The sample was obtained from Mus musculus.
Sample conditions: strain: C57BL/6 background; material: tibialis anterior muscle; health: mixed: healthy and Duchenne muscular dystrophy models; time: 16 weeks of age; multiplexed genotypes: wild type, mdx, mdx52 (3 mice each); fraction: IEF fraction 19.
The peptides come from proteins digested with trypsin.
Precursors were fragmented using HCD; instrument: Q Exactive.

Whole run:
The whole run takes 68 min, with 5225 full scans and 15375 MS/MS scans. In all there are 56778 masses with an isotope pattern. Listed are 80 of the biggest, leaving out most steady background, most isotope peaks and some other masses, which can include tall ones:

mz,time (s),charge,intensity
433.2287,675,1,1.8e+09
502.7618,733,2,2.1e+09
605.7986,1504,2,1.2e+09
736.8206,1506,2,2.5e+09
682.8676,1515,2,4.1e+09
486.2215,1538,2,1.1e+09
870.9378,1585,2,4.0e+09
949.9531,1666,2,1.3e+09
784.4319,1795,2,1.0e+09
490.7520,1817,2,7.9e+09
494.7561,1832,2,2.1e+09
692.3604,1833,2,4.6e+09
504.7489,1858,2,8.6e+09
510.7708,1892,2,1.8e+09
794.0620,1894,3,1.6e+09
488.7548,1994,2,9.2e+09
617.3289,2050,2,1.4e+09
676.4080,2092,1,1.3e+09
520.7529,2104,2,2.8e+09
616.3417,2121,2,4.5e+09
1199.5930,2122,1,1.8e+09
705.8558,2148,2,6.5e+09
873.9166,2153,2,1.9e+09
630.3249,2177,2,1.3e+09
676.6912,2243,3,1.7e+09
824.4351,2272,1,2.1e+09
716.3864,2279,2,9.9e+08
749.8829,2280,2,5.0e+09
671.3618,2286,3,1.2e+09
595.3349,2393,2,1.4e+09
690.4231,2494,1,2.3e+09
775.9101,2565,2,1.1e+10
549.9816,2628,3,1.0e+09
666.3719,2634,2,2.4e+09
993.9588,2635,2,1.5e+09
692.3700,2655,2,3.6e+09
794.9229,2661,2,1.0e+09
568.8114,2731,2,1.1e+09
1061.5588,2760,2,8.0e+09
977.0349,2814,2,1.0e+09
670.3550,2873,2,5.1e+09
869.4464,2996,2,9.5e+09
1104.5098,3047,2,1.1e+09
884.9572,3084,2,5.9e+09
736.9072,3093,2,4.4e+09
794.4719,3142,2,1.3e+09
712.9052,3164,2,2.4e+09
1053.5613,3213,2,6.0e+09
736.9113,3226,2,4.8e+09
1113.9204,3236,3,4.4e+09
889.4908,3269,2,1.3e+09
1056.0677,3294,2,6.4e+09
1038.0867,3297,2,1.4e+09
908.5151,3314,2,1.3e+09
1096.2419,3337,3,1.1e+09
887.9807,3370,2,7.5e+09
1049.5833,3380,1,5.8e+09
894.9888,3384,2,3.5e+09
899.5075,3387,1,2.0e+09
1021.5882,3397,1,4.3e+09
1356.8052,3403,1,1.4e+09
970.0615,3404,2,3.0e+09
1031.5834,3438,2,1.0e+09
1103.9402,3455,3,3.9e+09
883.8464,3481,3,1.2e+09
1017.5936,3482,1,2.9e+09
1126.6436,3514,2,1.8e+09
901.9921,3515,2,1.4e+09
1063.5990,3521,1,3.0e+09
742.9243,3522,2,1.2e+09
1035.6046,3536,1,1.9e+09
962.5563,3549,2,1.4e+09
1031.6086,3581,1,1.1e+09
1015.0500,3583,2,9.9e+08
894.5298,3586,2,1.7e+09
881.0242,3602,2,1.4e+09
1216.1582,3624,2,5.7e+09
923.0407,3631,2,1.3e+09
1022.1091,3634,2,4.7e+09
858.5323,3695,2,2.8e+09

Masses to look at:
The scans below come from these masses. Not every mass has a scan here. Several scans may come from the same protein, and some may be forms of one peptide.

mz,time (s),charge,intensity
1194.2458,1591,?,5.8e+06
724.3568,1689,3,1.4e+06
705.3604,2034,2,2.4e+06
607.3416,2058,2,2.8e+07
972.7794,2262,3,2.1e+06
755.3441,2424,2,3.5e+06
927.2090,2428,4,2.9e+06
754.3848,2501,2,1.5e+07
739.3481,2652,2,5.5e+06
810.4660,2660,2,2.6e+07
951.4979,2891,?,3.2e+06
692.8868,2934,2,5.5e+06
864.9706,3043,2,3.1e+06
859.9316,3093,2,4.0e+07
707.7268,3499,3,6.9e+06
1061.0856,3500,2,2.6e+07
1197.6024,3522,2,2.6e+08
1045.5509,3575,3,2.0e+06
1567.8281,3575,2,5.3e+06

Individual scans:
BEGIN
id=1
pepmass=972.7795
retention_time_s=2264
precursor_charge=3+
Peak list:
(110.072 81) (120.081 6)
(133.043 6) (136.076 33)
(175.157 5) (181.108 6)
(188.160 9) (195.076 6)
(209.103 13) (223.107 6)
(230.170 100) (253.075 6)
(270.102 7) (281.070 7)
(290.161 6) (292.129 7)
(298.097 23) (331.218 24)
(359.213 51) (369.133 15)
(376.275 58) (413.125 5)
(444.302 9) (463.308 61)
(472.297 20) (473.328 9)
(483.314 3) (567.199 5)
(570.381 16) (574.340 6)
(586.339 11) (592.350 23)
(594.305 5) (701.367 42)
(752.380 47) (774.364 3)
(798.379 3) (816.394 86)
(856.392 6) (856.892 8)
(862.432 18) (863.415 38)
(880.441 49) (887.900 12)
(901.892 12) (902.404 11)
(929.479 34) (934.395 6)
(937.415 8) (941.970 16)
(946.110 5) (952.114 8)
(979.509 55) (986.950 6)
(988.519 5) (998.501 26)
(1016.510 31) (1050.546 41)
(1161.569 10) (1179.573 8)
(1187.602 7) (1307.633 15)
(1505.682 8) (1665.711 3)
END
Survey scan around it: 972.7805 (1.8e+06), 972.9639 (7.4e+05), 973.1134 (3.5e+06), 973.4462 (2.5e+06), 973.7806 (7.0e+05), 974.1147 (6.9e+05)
Fragment ions:
376.275: y1+ +K(tmt)
463.308: y2+ +S
592.350: y3+ +E
752.380: y4+ +C(cam)
880.441: y5+ +Q
979.509: y6+ +V
1050.546: y7+ +A
1187.602: y8+ +H
594.305: y8++
359.213: b1+ +(tmt)-E
472.297: b2+ +I
586.339: b3+ +N
701.367: b4+ +D
816.394: b5+ +D
929.479: b6+ +L
1016.510: b7+ +S
1179.573: b8+ +Y
1307.633: b9+ +Q
574.340: y3-H2O+
862.432: y5-H2O+
863.415: y5-NH3+
798.379: b5-H2O+
998.501: b7-H2O+
1161.569: b8-H2O+
331.218: a1+
444.302: a2+
988.519: a7+
181.108: internal HA-CO
209.103: internal HA
270.102: internal C(cam)H-CO
292.129: internal YQ
298.097: internal C(cam)H
369.133: internal C(cam)HA
413.125: internal DC(cam)H
110.072: Imm-H
133.043: Imm-C(cam)
136.076: Imm-Y
230.170: intact tag
Top candidate: (tmt)-EINDDLSYQM(ox)DC(cam)HAVQC(cam)ESK(tmt) (confident)
Source protein: PTB-containing, cubilin and LRP1-interacting protein (Pid1, Q3UBG2)

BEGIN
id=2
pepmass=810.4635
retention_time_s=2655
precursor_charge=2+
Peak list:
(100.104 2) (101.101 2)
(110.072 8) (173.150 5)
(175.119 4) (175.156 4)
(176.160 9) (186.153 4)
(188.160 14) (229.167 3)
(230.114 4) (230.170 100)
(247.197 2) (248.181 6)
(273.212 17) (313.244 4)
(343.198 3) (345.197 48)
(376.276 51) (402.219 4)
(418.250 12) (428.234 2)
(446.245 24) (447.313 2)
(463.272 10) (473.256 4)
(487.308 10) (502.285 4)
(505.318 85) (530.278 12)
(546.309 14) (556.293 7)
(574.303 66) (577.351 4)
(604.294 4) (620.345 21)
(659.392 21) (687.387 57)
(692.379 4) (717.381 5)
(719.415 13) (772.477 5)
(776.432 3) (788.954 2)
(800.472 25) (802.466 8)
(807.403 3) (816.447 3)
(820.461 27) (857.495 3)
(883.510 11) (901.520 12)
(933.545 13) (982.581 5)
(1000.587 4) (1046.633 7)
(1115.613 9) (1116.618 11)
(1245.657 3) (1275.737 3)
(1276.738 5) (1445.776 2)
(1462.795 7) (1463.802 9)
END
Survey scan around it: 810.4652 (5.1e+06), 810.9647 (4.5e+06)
Fragment ions:
376.276: y1+ +K(tmt)
505.318: y2+ +E
620.345: y3+ +D
719.415: y4+ +V
820.461: y5+ +T
933.545: y6+ +I
1046.633: y7+ +L
1275.737: y9+ +TQ
345.197: b1+ +(tmt)-D
446.245: b2+ +T
574.303: b3+ +Q
687.387: b4+ +L
800.472: b5+ +I
901.520: b6+ +T
1000.587: b7+ +V
1115.613: b8+ +D
487.308: y2-H2O+
402.219: y5-NH3++
428.234: b2-H2O+
556.293: b3-H2O+
883.510: b6-H2O+
982.581: b7-H2O+
418.250: a2+
546.309: a3+
659.392: a4+
772.477: a5+
230.114: internal TQ
343.198: internal TQL
230.170: intact tag
1116.618: b8+ isotope
1276.738: y9+ isotope
Top candidate: (tmt)-DTQLITVDEK(tmt) (confident)
Source protein: NADH dehydrogenase [ubiquinone] iron-sulfur protein 4, mitochondrial (Ndufs4, Q9CXZ1)

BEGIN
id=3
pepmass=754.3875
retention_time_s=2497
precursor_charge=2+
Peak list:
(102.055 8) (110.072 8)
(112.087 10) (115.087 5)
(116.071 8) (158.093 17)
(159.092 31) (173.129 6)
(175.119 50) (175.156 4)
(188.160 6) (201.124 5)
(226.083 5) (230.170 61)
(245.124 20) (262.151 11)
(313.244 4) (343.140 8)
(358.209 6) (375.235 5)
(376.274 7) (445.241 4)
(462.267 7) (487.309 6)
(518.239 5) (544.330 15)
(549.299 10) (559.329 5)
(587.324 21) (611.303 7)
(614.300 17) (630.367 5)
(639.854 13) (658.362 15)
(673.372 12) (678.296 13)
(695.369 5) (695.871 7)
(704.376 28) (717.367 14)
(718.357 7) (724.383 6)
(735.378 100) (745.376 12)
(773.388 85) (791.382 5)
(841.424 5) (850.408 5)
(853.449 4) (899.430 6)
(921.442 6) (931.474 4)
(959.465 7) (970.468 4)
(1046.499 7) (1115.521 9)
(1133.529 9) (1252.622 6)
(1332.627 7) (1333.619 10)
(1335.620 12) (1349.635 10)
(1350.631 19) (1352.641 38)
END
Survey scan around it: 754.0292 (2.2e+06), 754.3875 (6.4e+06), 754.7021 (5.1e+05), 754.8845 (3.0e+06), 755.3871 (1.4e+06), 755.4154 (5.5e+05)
Fragment ions:
175.119: y1+ +R
262.151: y2+ +S
375.235: y3+ +L
462.267: y4+ +S
549.299: y5+ +S
735.378: y6+ +W
850.408: y7+ +D
921.442: y8+ +A
587.324: b2+ +(tmt)-EK(succ)
658.362: b3+ +A
773.388: b4+ +D
959.465: b5+ +W
1046.499: b6+ +S
1133.529: b7+ +S
158.093: y1-NH3+
245.124: y2-NH3+
358.209: y3-NH3+
445.241: y4-NH3+
717.367: y6-H2O+
718.357: y6-NH3+
1115.521: b7-H2O+
559.329: a2+
630.367: a3+
931.474: a5+
745.376: precursor-H2O++
173.129: internal SL-CO
201.124: internal SL
102.055: Imm-E
112.087: Imm-R-NH3
159.092: Imm-W
230.170: intact tag
Top candidate: (tmt)-EK(succ)ADWSSLSR (fairly confident)
Source protein: Cytochrome c oxidase subunit 4 isoform 1, mitochondrial (Cox4i1, P19783)

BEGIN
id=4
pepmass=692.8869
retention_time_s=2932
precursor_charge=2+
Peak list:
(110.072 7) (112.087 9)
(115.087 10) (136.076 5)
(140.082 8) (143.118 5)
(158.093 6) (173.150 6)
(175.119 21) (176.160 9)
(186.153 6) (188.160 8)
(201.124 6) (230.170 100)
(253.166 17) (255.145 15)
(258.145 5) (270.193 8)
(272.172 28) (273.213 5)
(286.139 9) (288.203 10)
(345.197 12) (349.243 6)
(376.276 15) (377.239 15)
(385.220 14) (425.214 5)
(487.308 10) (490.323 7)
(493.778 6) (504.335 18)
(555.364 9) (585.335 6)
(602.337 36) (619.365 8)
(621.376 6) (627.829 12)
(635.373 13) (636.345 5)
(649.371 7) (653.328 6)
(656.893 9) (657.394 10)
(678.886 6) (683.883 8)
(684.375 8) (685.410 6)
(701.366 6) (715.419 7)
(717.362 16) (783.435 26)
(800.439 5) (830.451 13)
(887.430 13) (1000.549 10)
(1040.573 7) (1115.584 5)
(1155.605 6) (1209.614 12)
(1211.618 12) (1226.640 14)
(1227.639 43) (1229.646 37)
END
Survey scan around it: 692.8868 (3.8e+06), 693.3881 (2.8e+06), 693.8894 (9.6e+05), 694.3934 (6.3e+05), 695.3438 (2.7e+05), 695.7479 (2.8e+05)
Fragment ions:
175.119: y1+ +R
272.172: y2+ +P
555.364: y5+ +GLI
1040.573: y10+
345.197: b1+ +(tmt)-D
701.366: b5+
887.430: b7+ +EG
158.093: y1-NH3+
255.145: y2-NH3+
683.883: precursor-H2O++
684.375: precursor-NH3++
112.087: Imm-R-NH3
230.170: intact tag
Top candidate: (tmt)-DAEGVEGLIPR (confident)
Source protein: Nephrocystin-1 (Nphp1, Q9QY53)

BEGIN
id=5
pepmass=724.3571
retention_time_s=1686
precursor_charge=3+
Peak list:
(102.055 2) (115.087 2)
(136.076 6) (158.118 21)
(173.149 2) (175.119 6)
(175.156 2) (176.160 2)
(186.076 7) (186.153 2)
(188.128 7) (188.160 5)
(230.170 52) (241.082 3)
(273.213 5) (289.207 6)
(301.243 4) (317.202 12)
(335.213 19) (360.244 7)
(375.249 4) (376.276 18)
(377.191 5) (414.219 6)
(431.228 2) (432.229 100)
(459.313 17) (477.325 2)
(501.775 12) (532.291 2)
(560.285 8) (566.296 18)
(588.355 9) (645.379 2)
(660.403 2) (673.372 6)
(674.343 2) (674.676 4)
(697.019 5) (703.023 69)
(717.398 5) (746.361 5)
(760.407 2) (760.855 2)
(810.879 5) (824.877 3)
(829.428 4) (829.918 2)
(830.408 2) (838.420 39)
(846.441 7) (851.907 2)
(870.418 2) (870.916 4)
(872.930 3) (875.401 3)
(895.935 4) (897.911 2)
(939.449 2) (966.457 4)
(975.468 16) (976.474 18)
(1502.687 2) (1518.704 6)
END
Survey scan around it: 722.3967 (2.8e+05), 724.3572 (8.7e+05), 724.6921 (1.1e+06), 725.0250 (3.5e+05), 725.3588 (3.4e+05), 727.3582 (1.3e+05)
Fragment ions:
376.276: y1+ +K(tmt)
870.418: y13++
317.202: b1+ +(tmt)-S
432.229: b2+ +N(deam)
560.285: b4+ +GA
673.372: b5+ +L
760.407: b6+ +S
976.474: b8+ +SE
824.877: b13++
459.313: y2-CH4SO+
588.355: y3-CH4SO+
717.398: y4-CH4SO+
846.441: y5-CH4SO+
838.420: y13-CH4SO++
414.219: b2-H2O+
829.428: b7-H2O+
830.408: b7-NH3+
1502.687: b12-NH3+
289.207: a1+
532.291: a4+
645.379: a5+
703.023: precursor-CH4SO+++
102.055: Imm-E
230.170: intact tag
870.916: y13++ isotope
Top candidate: (tmt)-SN(deam)GALSSEEREEEM(ox)K(tmt) (confident)
Source protein: ELKS/Rab6-interacting/CAST family member 1 (Erc1, Q99MI1)

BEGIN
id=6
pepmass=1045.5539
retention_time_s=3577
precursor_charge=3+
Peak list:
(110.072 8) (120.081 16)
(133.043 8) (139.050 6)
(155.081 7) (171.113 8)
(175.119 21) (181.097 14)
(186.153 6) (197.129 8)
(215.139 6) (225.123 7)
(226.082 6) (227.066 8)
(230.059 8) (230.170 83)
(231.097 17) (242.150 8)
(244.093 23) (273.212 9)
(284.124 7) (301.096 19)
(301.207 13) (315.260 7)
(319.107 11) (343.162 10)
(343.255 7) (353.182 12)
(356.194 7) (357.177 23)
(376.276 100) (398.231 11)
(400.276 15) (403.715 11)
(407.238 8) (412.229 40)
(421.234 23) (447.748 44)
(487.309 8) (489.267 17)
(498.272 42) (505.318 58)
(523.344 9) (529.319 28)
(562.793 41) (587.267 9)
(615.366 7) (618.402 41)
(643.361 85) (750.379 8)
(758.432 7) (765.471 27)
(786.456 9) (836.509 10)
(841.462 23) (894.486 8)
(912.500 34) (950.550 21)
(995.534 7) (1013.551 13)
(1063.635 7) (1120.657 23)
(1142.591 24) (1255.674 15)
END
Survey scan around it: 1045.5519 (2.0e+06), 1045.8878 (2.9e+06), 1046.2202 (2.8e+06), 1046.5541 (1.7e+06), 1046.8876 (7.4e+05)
Fragment ions:
376.276: y1+ +K(tmt)
505.318: y2+ +E
618.402: y3+ +L
765.471: y4+ +F
836.509: y5+ +A
950.550: y6+ +N
1063.635: y7+ +L
1120.657: y8+ +G
301.207: b1+ +(tmt)-A
400.276: b2+ +V
529.319: b3+ +E
643.361: b4+ +N
841.462: b6+ +PT
912.500: b7+ +A
1013.551: b8+ +T
1142.591: b9+ +E
1255.674: b10+ +I
487.309: y2-H2O+
894.486: b7-H2O+
995.534: b8-H2O+
273.212: a1+
615.366: a4+
171.113: internal AV
226.082: internal EN-H2O
231.097: internal TE
242.150: internal IQ
244.093: internal EN
301.096: internal C(cam)SA-H2O
319.107: internal C(cam)SA
343.162: internal VEN
356.194: internal GLNA
357.177: internal IQD
120.081: Imm-F
133.043: Imm-C(cam)
230.170: intact tag
Top candidate: (tmt)-AVENPTATEIQDVC(cam)SAVGLNAFLEK(tmt) (confident)
Source protein: Signal recognition particle 19 kDa protein (Srp19, Q9D7A6)

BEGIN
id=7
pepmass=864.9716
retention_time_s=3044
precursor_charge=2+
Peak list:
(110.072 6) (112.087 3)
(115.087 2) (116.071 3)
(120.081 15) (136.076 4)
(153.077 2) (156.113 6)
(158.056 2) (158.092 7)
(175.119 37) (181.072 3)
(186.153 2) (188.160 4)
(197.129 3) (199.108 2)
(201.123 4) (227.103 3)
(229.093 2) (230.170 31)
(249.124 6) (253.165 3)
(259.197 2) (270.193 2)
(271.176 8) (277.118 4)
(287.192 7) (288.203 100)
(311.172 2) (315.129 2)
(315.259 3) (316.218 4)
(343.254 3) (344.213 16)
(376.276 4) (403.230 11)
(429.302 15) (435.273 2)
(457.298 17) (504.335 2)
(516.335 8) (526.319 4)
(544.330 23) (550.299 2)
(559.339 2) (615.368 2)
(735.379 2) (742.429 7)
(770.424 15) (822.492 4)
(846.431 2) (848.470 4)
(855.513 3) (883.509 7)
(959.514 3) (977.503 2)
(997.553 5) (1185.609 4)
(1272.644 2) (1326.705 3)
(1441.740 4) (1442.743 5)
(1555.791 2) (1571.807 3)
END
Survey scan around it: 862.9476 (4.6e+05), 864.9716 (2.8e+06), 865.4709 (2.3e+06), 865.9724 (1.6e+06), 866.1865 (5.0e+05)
Fragment ions:
175.119: y1+ +R
288.203: y2+ +I
403.230: y3+ +D
846.431: y7+
959.514: y8+ +I
1185.609: y10+ +PE
1272.644: y11+ +S
1442.743: y13+ +GL
287.192: b1+ +(tmt)-G
344.213: b2+ +G
457.298: b3+ +L
544.330: b4+ +S
770.424: b6+ +PE
883.509: b7+ +I
997.553: b8+ +N
1326.705: b11+ +TLD
1441.740: b12+ +D
158.092: y1-NH3+
270.193: y2-H2O+
271.176: y2-NH3+
526.319: b4-H2O+
259.197: a1+
316.218: a2+
429.302: a3+
516.335: a4+
742.429: a6+
855.513: a7+
199.108: internal PE-CO
201.123: internal LS
227.103: internal PE
112.087: Imm-R-NH3
230.170: intact tag
Top candidate: (tmt)-GGLSPEINTLDDIR (confident)
Source protein: Protein phosphatase 3 catalytic subunit alpha (Ppp3ca, P63328)

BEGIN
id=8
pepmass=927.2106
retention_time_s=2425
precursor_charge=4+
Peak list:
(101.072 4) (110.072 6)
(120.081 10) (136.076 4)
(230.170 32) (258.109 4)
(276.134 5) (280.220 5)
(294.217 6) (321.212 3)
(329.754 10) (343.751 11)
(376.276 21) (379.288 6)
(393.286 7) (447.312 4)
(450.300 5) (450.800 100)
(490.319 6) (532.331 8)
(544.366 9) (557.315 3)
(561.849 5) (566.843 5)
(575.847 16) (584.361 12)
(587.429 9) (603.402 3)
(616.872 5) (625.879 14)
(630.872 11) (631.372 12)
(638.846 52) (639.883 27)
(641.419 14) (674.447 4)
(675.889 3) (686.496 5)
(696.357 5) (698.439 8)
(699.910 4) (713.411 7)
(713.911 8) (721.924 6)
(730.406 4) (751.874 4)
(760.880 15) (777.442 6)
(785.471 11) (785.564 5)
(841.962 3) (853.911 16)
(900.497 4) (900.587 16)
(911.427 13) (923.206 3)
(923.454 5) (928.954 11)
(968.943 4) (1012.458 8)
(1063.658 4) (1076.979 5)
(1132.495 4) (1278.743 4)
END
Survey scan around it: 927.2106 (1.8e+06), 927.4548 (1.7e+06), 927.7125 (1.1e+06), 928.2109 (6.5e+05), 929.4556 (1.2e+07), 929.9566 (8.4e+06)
Fragment ions:
376.276: y1+ +K(tmt)
447.312: y2+ +A
544.366: y3+ +P
641.419: y4+ +P
321.212: y4++
698.439: y5+ +G
785.471: y6+ +S
900.497: y7+ +D
557.315: y9++ +GR
638.846: y10++ +Y
696.357: y11++ +D
760.880: y12++ +E
853.911: y14++ +AD
911.427: y15++ +D
968.943: y16++ +D
1012.458: y17++ +S
1076.979: y18++ +E
587.429: b1+ +(tmt)-K(tmt)
294.217: b1++
686.496: b2+ +V
343.751: b2++
785.564: b3+ +V
393.286: b3++
900.587: b4+ +D
450.800: b4++
1063.658: b5+ +Y
532.331: b5++
575.847: b6++ +S
1278.743: b7+ +Q
713.411: b8++ +F
777.442: b9++ +Q
841.962: b10++ +E
751.874: y12-H2O++
1132.495: y19-NH3++
566.843: b6-H2O++
630.872: b7-H2O++
258.109: internal QE
276.134: internal QF
101.072: Imm-Q
120.081: Imm-F
136.076: Imm-Y
230.170: intact tag
631.372: b7-H2O++ isotope
713.911: b8++ isotope
Top candidate: (tmt)-K(tmt)VVDYSQFQESDDADEDYGRDSGPPAK(tmt) (confident)
Source protein: Nuclear ubiquitous casein and cyclin-dependent kinase substrate 1 (Nucks1, Q80XU3)

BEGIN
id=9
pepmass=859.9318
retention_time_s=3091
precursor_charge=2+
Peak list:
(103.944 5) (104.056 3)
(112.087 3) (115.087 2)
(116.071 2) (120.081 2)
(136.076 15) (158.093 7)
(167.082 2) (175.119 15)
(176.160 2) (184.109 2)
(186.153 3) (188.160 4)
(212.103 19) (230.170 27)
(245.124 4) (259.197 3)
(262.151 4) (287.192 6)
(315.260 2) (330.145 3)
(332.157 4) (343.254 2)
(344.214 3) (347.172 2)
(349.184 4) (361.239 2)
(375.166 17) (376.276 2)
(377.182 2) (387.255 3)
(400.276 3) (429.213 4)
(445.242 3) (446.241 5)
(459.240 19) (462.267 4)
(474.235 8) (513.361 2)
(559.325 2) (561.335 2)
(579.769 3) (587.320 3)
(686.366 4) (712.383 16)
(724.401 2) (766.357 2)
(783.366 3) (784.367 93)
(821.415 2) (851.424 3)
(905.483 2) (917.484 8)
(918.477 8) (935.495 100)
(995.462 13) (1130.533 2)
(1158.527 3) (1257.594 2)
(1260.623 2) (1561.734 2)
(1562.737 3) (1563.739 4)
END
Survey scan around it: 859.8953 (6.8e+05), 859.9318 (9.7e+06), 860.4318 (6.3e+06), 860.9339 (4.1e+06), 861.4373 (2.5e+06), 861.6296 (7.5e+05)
Fragment ions:
175.119: y1+ +R
262.151: y2+ +S
349.184: y3+ +S
462.267: y4+ +L
561.335: y5+ +V
724.401: y6+ +Y
935.495: y8+ +PN
1260.623: y11+ +D(-h2o)LD
287.192: b1+ +(tmt)-G
344.214: b2+ +G
459.240: b3+ +D
784.367: b6+ +D(-h2o)LD
995.462: b8+ +PN
1158.527: b9+ +Y
1257.594: b10+ +V
158.093: y1-NH3+
245.124: y2-NH3+
332.157: y3-NH3+
445.242: y4-NH3+
821.415: y7-NH3+
917.484: y8-H2O+
766.357: b6-H2O+
259.197: a1+
1130.533: a9+
851.424: precursor-NH3++
184.109: internal PN-CO
212.103: internal PN
375.166: internal PNY
377.182: internal NYV
474.235: internal PNYV
587.320: internal PNYVL
112.087: Imm-R-NH3
136.076: Imm-Y
230.170: intact tag
Top candidate: (tmt)-GGDD(-h2o)LDPNYVLSSR (tentative) or (tmt)-GGDDLD(-h2o)PNYVLSSR (tentative)
These differ only in where the modification sits.
Source protein: Creatine kinase M-type (Ckm, P07310) (or a close relative)

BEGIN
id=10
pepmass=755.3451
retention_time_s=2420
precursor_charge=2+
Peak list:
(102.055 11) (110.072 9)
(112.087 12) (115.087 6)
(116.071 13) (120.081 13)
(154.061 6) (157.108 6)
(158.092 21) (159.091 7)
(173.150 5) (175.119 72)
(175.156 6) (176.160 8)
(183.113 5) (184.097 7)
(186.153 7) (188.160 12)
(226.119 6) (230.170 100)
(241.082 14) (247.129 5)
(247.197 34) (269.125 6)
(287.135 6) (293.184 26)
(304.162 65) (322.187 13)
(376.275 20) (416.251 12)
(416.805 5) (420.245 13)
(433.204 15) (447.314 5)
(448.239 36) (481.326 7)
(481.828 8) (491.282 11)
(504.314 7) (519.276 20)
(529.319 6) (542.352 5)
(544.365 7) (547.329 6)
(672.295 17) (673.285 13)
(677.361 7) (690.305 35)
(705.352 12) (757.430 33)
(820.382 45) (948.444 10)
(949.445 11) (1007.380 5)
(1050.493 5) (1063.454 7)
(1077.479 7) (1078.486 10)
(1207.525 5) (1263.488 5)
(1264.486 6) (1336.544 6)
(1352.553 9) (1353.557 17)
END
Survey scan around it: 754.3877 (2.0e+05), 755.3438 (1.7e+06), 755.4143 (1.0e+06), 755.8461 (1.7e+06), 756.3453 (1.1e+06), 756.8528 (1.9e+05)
Fragment ions:
175.119: y1+ +R
304.162: y2+ +E
433.204: y3+ +E
690.305: y5+ +QE
448.239: b1+ +(tmt)-W(diox)
519.276: b2+ +A
705.352: b3+ +W
820.382: b4+ +D
948.444: b5+ +Q
1077.479: b6+ +E
157.108: y1-H2O+
158.092: y1-NH3+
287.135: y2-NH3+
672.295: y5-H2O+
673.285: y5-NH3+
420.245: a1+
491.282: a2+
677.361: a3+
102.055: Imm-E
112.087: Imm-R-NH3
159.091: Imm-W
230.170: intact tag
949.445: b5+ isotope
Top candidate: (tmt)-W(diox)AWDQEEER (fairly confident)
Source protein: LIM domain only 7 (Lmo7, A0AAQ4VMW3)

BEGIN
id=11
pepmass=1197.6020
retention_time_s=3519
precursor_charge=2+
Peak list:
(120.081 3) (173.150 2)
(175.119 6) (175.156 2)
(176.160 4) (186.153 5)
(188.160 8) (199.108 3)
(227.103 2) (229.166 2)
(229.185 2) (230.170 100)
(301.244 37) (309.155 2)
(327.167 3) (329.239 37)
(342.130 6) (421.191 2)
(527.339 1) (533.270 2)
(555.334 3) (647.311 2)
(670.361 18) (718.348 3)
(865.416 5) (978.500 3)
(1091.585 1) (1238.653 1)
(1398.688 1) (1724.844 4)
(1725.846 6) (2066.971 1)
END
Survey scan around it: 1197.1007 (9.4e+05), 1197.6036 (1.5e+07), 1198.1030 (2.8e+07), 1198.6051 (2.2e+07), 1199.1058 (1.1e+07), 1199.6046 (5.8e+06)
Fragment ions:
175.119: y1+ +R
533.270: y4+ +QTE
647.311: y5+ +N
718.348: y6+ +A
865.416: y7+ +F
978.500: y8+ +L
1091.585: y9+ +L
1238.653: y10+ +F
1398.688: y11+ +C(cam)
1724.844: y14+ +PTQ
329.239: b1+ +(tmt)-V
555.334: b3+ +PE
670.361: b4+ +D
301.244: a1+
527.339: a3+
199.108: internal PT
227.103: internal PE
309.155: internal PTQ-H2O
327.167: internal PTQ
342.130: internal PED
421.191: internal C(cam)FL
120.081: Imm-F
230.170: intact tag
1725.846: y14+ isotope
Top candidate: (tmt)-VPEDPTQC(cam)FLLFANQTER (confident)
Source protein: NADH-cytochrome b5 reductase 1 (Cyb5r1, Q9DB73)

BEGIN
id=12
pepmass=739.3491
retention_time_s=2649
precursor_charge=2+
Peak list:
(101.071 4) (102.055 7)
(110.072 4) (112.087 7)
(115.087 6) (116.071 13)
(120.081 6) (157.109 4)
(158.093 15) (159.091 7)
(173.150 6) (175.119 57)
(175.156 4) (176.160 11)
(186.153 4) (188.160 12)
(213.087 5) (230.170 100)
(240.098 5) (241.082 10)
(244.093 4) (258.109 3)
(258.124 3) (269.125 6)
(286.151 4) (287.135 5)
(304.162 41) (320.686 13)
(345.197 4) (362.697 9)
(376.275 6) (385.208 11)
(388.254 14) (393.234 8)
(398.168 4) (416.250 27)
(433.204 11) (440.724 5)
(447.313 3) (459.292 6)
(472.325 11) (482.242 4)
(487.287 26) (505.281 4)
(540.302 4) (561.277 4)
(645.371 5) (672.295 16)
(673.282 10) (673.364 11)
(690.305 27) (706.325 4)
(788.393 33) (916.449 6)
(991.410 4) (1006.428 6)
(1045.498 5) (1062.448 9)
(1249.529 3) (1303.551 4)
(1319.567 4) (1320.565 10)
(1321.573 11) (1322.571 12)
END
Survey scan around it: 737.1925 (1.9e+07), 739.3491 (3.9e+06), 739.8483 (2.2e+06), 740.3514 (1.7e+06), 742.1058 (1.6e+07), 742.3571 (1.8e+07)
Against scan 10, the neutral mass is about 31.99 Da lighter. Shared peaks include that scan's y1+, y2+, y3+ and y5+. Shifted by that mass: that scan's b1+ to 416.250, b2+ to 487.287, b3+ to 673.364, b4+ to 788.393, b5+ to 916.449.
Fragment ions:
175.119: y1+ +R
304.162: y2+ +E
433.204: y3+ +E
690.305: y5+ +QE
991.410: y7+ +WD
1062.448: y8+ +A
416.250: b1+ +(tmt)-W
487.287: b2+ +A
673.364: b3+ +W
788.393: b4+ +D
916.449: b5+ +Q
1045.498: b6+ +E
157.109: y1-H2O+
158.093: y1-NH3+
286.151: y2-H2O+
287.135: y2-NH3+
672.295: y5-H2O+
673.282: y5-NH3+
388.254: a1+
459.292: a2+
645.371: a3+
240.098: internal QE-H2O
244.093: internal DQ
258.109: internal QE
258.124: internal AW
101.071: Imm-Q
102.055: Imm-E
112.087: Imm-R-NH3
159.091: Imm-W
230.170: intact tag
Top candidate: (tmt)-WAWDQEEER (confident)
Source protein: LIM domain only 7 (Lmo7, A0AAQ4VMW3)

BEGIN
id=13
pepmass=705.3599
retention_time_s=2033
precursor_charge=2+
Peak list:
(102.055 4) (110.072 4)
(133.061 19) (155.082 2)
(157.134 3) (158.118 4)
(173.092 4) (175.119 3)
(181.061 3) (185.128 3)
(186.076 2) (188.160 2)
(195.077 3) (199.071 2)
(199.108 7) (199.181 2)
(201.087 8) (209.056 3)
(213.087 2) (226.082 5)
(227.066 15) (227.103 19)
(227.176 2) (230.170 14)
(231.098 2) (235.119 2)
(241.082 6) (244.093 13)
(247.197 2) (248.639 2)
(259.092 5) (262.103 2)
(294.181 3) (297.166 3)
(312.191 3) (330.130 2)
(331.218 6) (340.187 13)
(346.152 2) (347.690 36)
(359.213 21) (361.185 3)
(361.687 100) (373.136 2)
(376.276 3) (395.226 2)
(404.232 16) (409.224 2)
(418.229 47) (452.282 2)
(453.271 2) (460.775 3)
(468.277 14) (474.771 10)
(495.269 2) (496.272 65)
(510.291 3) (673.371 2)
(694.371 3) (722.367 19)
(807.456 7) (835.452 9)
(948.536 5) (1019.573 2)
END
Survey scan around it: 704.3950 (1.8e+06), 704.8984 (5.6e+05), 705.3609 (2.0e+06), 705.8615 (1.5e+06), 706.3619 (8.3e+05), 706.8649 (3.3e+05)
Fragment ions:
133.061: y1+ +N
262.103: y2+ +E
359.213: b1+ +(tmt)-E
496.272: b2+ +H
722.367: b4+ +PE
835.452: b5+ +I
418.229: b5++
948.536: b6+ +L
474.771: b6++
1019.573: b7+ +A
510.291: b7++
244.093: y2-H2O+
373.136: y3-H2O+
409.224: b5-H2O++
331.218: a1+
468.277: a2+
694.371: a4+
807.456: a5+
157.134: internal LA-CO
173.092: internal AE-CO
185.128: internal LA
199.108: internal PE-CO
199.181: internal IL-CO
201.087: internal AE
227.103: internal PE
227.176: internal IL
231.098: internal EE-CO
235.119: internal HP
241.082: internal EE-H2O
259.092: internal EE
330.130: internal AEE
340.187: internal PEI
453.271: internal PEIL
102.055: Imm-E
110.072: Imm-H
230.170: intact tag
Top candidate: (tmt)-EHPEILAEEN (confident)
Source protein: Probable tRNA(His) guanylyltransferase (Thg1l, Q9CY52)

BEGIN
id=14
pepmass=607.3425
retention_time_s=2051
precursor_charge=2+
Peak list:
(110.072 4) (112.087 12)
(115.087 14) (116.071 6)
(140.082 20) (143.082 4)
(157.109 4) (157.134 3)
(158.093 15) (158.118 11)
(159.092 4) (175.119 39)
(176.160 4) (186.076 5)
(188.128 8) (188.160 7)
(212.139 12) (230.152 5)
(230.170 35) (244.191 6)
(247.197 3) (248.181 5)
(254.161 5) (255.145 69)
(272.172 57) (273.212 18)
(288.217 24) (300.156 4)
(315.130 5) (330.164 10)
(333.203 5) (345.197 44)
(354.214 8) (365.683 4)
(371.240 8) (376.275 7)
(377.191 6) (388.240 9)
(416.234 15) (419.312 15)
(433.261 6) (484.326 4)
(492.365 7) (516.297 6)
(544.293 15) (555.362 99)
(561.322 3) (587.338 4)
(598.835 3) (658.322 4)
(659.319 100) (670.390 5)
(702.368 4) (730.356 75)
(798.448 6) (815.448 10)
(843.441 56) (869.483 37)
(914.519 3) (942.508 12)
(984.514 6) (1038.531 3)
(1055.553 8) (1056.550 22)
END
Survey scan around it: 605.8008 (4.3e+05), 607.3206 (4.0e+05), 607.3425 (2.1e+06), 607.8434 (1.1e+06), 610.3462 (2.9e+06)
Fragment ions:
175.119: y1+ +R
272.172: y2+ +P
371.240: y3+ +V
484.326: y4+ +L
555.362: y5+ +A
670.390: y6+ +D
798.448: y7+ +Q
869.483: y8+ +A
345.197: b1+ +(tmt)-D
416.234: b2+ +A
544.293: b3+ +Q
659.319: b4+ +D
730.356: b5+ +A
843.441: b6+ +L
942.508: b7+ +V
157.109: y1-H2O+
158.093: y1-NH3+
254.161: y2-H2O+
255.145: y2-NH3+
354.214: y3-NH3+
388.240: a2+
516.297: a3+
815.448: a6+
914.519: a7+
300.156: internal DAL
315.130: internal AQD
112.087: Imm-R-NH3
230.170: intact tag
Top candidate: (tmt)-DAQDALVPR (confident)
Source protein: Transcription elongation factor A protein-like 3 (Tceal3, Q8R0A5) (or a close relative)

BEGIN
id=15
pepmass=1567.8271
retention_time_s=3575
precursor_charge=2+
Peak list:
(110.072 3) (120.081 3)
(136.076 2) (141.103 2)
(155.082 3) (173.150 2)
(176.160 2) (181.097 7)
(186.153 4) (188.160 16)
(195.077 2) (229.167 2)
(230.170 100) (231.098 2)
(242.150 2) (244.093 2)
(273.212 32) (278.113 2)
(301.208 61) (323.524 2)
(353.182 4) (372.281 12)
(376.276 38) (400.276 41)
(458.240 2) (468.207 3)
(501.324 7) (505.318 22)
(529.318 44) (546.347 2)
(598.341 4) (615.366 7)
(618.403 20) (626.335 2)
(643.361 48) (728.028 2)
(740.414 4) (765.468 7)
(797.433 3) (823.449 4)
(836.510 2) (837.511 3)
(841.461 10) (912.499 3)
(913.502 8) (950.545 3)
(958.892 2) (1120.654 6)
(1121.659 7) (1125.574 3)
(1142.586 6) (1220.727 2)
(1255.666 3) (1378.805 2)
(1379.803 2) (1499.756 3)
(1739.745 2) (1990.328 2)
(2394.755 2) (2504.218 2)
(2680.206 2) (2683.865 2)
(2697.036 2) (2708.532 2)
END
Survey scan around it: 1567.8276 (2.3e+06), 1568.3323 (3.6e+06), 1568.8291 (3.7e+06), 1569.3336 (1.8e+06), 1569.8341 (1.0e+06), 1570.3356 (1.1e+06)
Same neutral mass as scan 6, at another charge and at about the same time. Shared peaks include that scan's b10+, y1+, y2+, y3+, y4+, y5+, y6+ and y8+.
Fragment ions:
376.276: y1+ +K(tmt)
505.318: y2+ +E
618.403: y3+ +L
765.468: y4+ +F
836.510: y5+ +A
950.545: y6+ +N
1120.654: y8+ +GL
301.208: b1+ +(tmt)-A
400.276: b2+ +V
529.318: b3+ +E
643.361: b4+ +N
740.414: b5+ +P
841.461: b6+ +T
912.499: b7+ +A
1142.586: b9+ +TE
1255.666: b10+ +I
626.335: b4-NH3+
823.449: b6-H2O+
273.212: a1+
372.281: a2+
501.324: a3+
615.366: a4+
231.098: internal TE
242.150: internal IQ
244.093: internal EN
120.081: Imm-F
230.170: intact tag
1121.659: y8+ isotope
Top candidate: (tmt)-AVENPTATEIQDVC(cam)SAVGLNAFLEK(tmt) (confident)
Source protein: Signal recognition particle 19 kDa protein (Srp19, Q9D7A6)

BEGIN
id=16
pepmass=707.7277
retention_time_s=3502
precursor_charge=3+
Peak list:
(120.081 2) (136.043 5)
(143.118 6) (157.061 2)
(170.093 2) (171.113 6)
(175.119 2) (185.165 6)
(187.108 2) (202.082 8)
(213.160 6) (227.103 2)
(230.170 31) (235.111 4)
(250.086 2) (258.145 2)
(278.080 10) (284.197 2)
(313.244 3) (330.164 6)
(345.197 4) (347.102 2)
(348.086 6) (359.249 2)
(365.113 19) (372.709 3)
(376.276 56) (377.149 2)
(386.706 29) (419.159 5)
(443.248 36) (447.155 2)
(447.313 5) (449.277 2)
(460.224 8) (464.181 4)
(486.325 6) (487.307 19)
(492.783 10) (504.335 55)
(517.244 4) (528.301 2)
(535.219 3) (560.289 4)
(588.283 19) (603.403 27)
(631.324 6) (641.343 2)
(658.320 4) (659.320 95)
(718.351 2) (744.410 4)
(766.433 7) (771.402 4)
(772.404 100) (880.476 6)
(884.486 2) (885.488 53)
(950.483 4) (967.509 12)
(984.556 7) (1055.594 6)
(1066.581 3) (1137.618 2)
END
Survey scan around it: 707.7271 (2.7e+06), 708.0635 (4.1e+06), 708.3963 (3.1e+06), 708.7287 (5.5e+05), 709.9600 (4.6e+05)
Fragment ions:
376.276: y1+ +K(tmt)
504.335: y2+ +Q
603.403: y3+ +V
766.433: y4+ +M(diox)
880.476: y5+ +N
967.509: y6+ +S
1066.581: y7+ +V
1137.618: y8+ +A
345.197: b1+ +(tmt)-D
460.224: b2+ +D
517.244: b3+ +G
588.283: b4+ +A
659.320: b5+ +A
772.404: b6+ +I
885.488: b7+ +L
984.556: b8+ +V
1055.594: b9+ +A
359.249: y1-NH3+
486.325: y2-H2O+
487.307: y2-NH3+
950.483: y6-NH3+
560.289: a4+
631.324: a5+
744.410: a6+
143.118: internal VA-CO
171.113: internal VA
185.165: internal LV-CO
187.108: internal VS
202.082: internal SN
213.160: internal LV
250.086: internal NM(diox)-CO
258.145: internal AVS
278.080: internal NM(diox)
284.197: internal LVA
347.102: internal SNM(diox)-H2O
365.113: internal SNM(diox)
377.149: internal NM(diox)V
464.181: internal VSNM(diox)
230.170: intact tag
Top candidate: (tmt)-DDGAAILVAVSNM(diox)VQK(tmt) (fairly confident)
Source protein: NADH-ubiquinone oxidoreductase 75 kDa subunit, mitochondrial (Ndufs1, Q91VD9)

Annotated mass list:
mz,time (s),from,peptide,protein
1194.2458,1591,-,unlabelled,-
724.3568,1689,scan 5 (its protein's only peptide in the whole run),(tmt)-SN(deam)GALSSEEREEEM(ox)K(tmt),Erc1 (rests on one peptide)
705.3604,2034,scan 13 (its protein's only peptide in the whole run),(tmt)-EHPEILAEEN,Thg1l (rests on one peptide)
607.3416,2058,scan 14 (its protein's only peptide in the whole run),(tmt)-DAQDALVPR,Tceal3 (or a close relative) (rests on one peptide)
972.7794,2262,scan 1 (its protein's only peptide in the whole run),(tmt)-EINDDLSYQM(ox)DC(cam)HAVQC(cam)ESK(tmt),Pid1 (rests on one peptide)
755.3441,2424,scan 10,(tmt)-W(diox)AWDQEEER,Lmo7
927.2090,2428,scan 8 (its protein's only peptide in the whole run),(tmt)-K(tmt)VVDYSQFQESDDADEDYGRDSGPPAK(tmt),Nucks1 (rests on one peptide)
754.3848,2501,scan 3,(tmt)-EK(succ)ADWSSLSR,Cox4i1
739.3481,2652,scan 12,(tmt)-WAWDQEEER,Lmo7
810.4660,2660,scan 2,(tmt)-DTQLITVDEK(tmt),Ndufs4
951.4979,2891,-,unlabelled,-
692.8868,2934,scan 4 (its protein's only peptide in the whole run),(tmt)-DAEGVEGLIPR,Nphp1 (rests on one peptide)
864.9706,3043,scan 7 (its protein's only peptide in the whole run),(tmt)-GGLSPEINTLDDIR,Ppp3ca (rests on one peptide)
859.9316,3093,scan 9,(tmt)-GGDD(-h2o)LDPNYVLSSR (site uncertain),Ckm (or a close relative)
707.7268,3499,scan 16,(tmt)-DDGAAILVAVSNM(diox)VQK(tmt),Ndufs1
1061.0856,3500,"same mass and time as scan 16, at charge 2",(tmt)-DDGAAILVAVSNM(diox)VQK(tmt),Ndufs1
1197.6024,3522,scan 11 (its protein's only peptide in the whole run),(tmt)-VPEDPTQC(cam)FLLFANQTER,Cyb5r1 (rests on one peptide)
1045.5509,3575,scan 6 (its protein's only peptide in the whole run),(tmt)-AVENPTATEIQDVC(cam)SAVGLNAFLEK(tmt),Srp19 (rests on one peptide)
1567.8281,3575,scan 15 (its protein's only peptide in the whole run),(tmt)-AVENPTATEIQDVC(cam)SAVGLNAFLEK(tmt),Srp19 (rests on one peptide)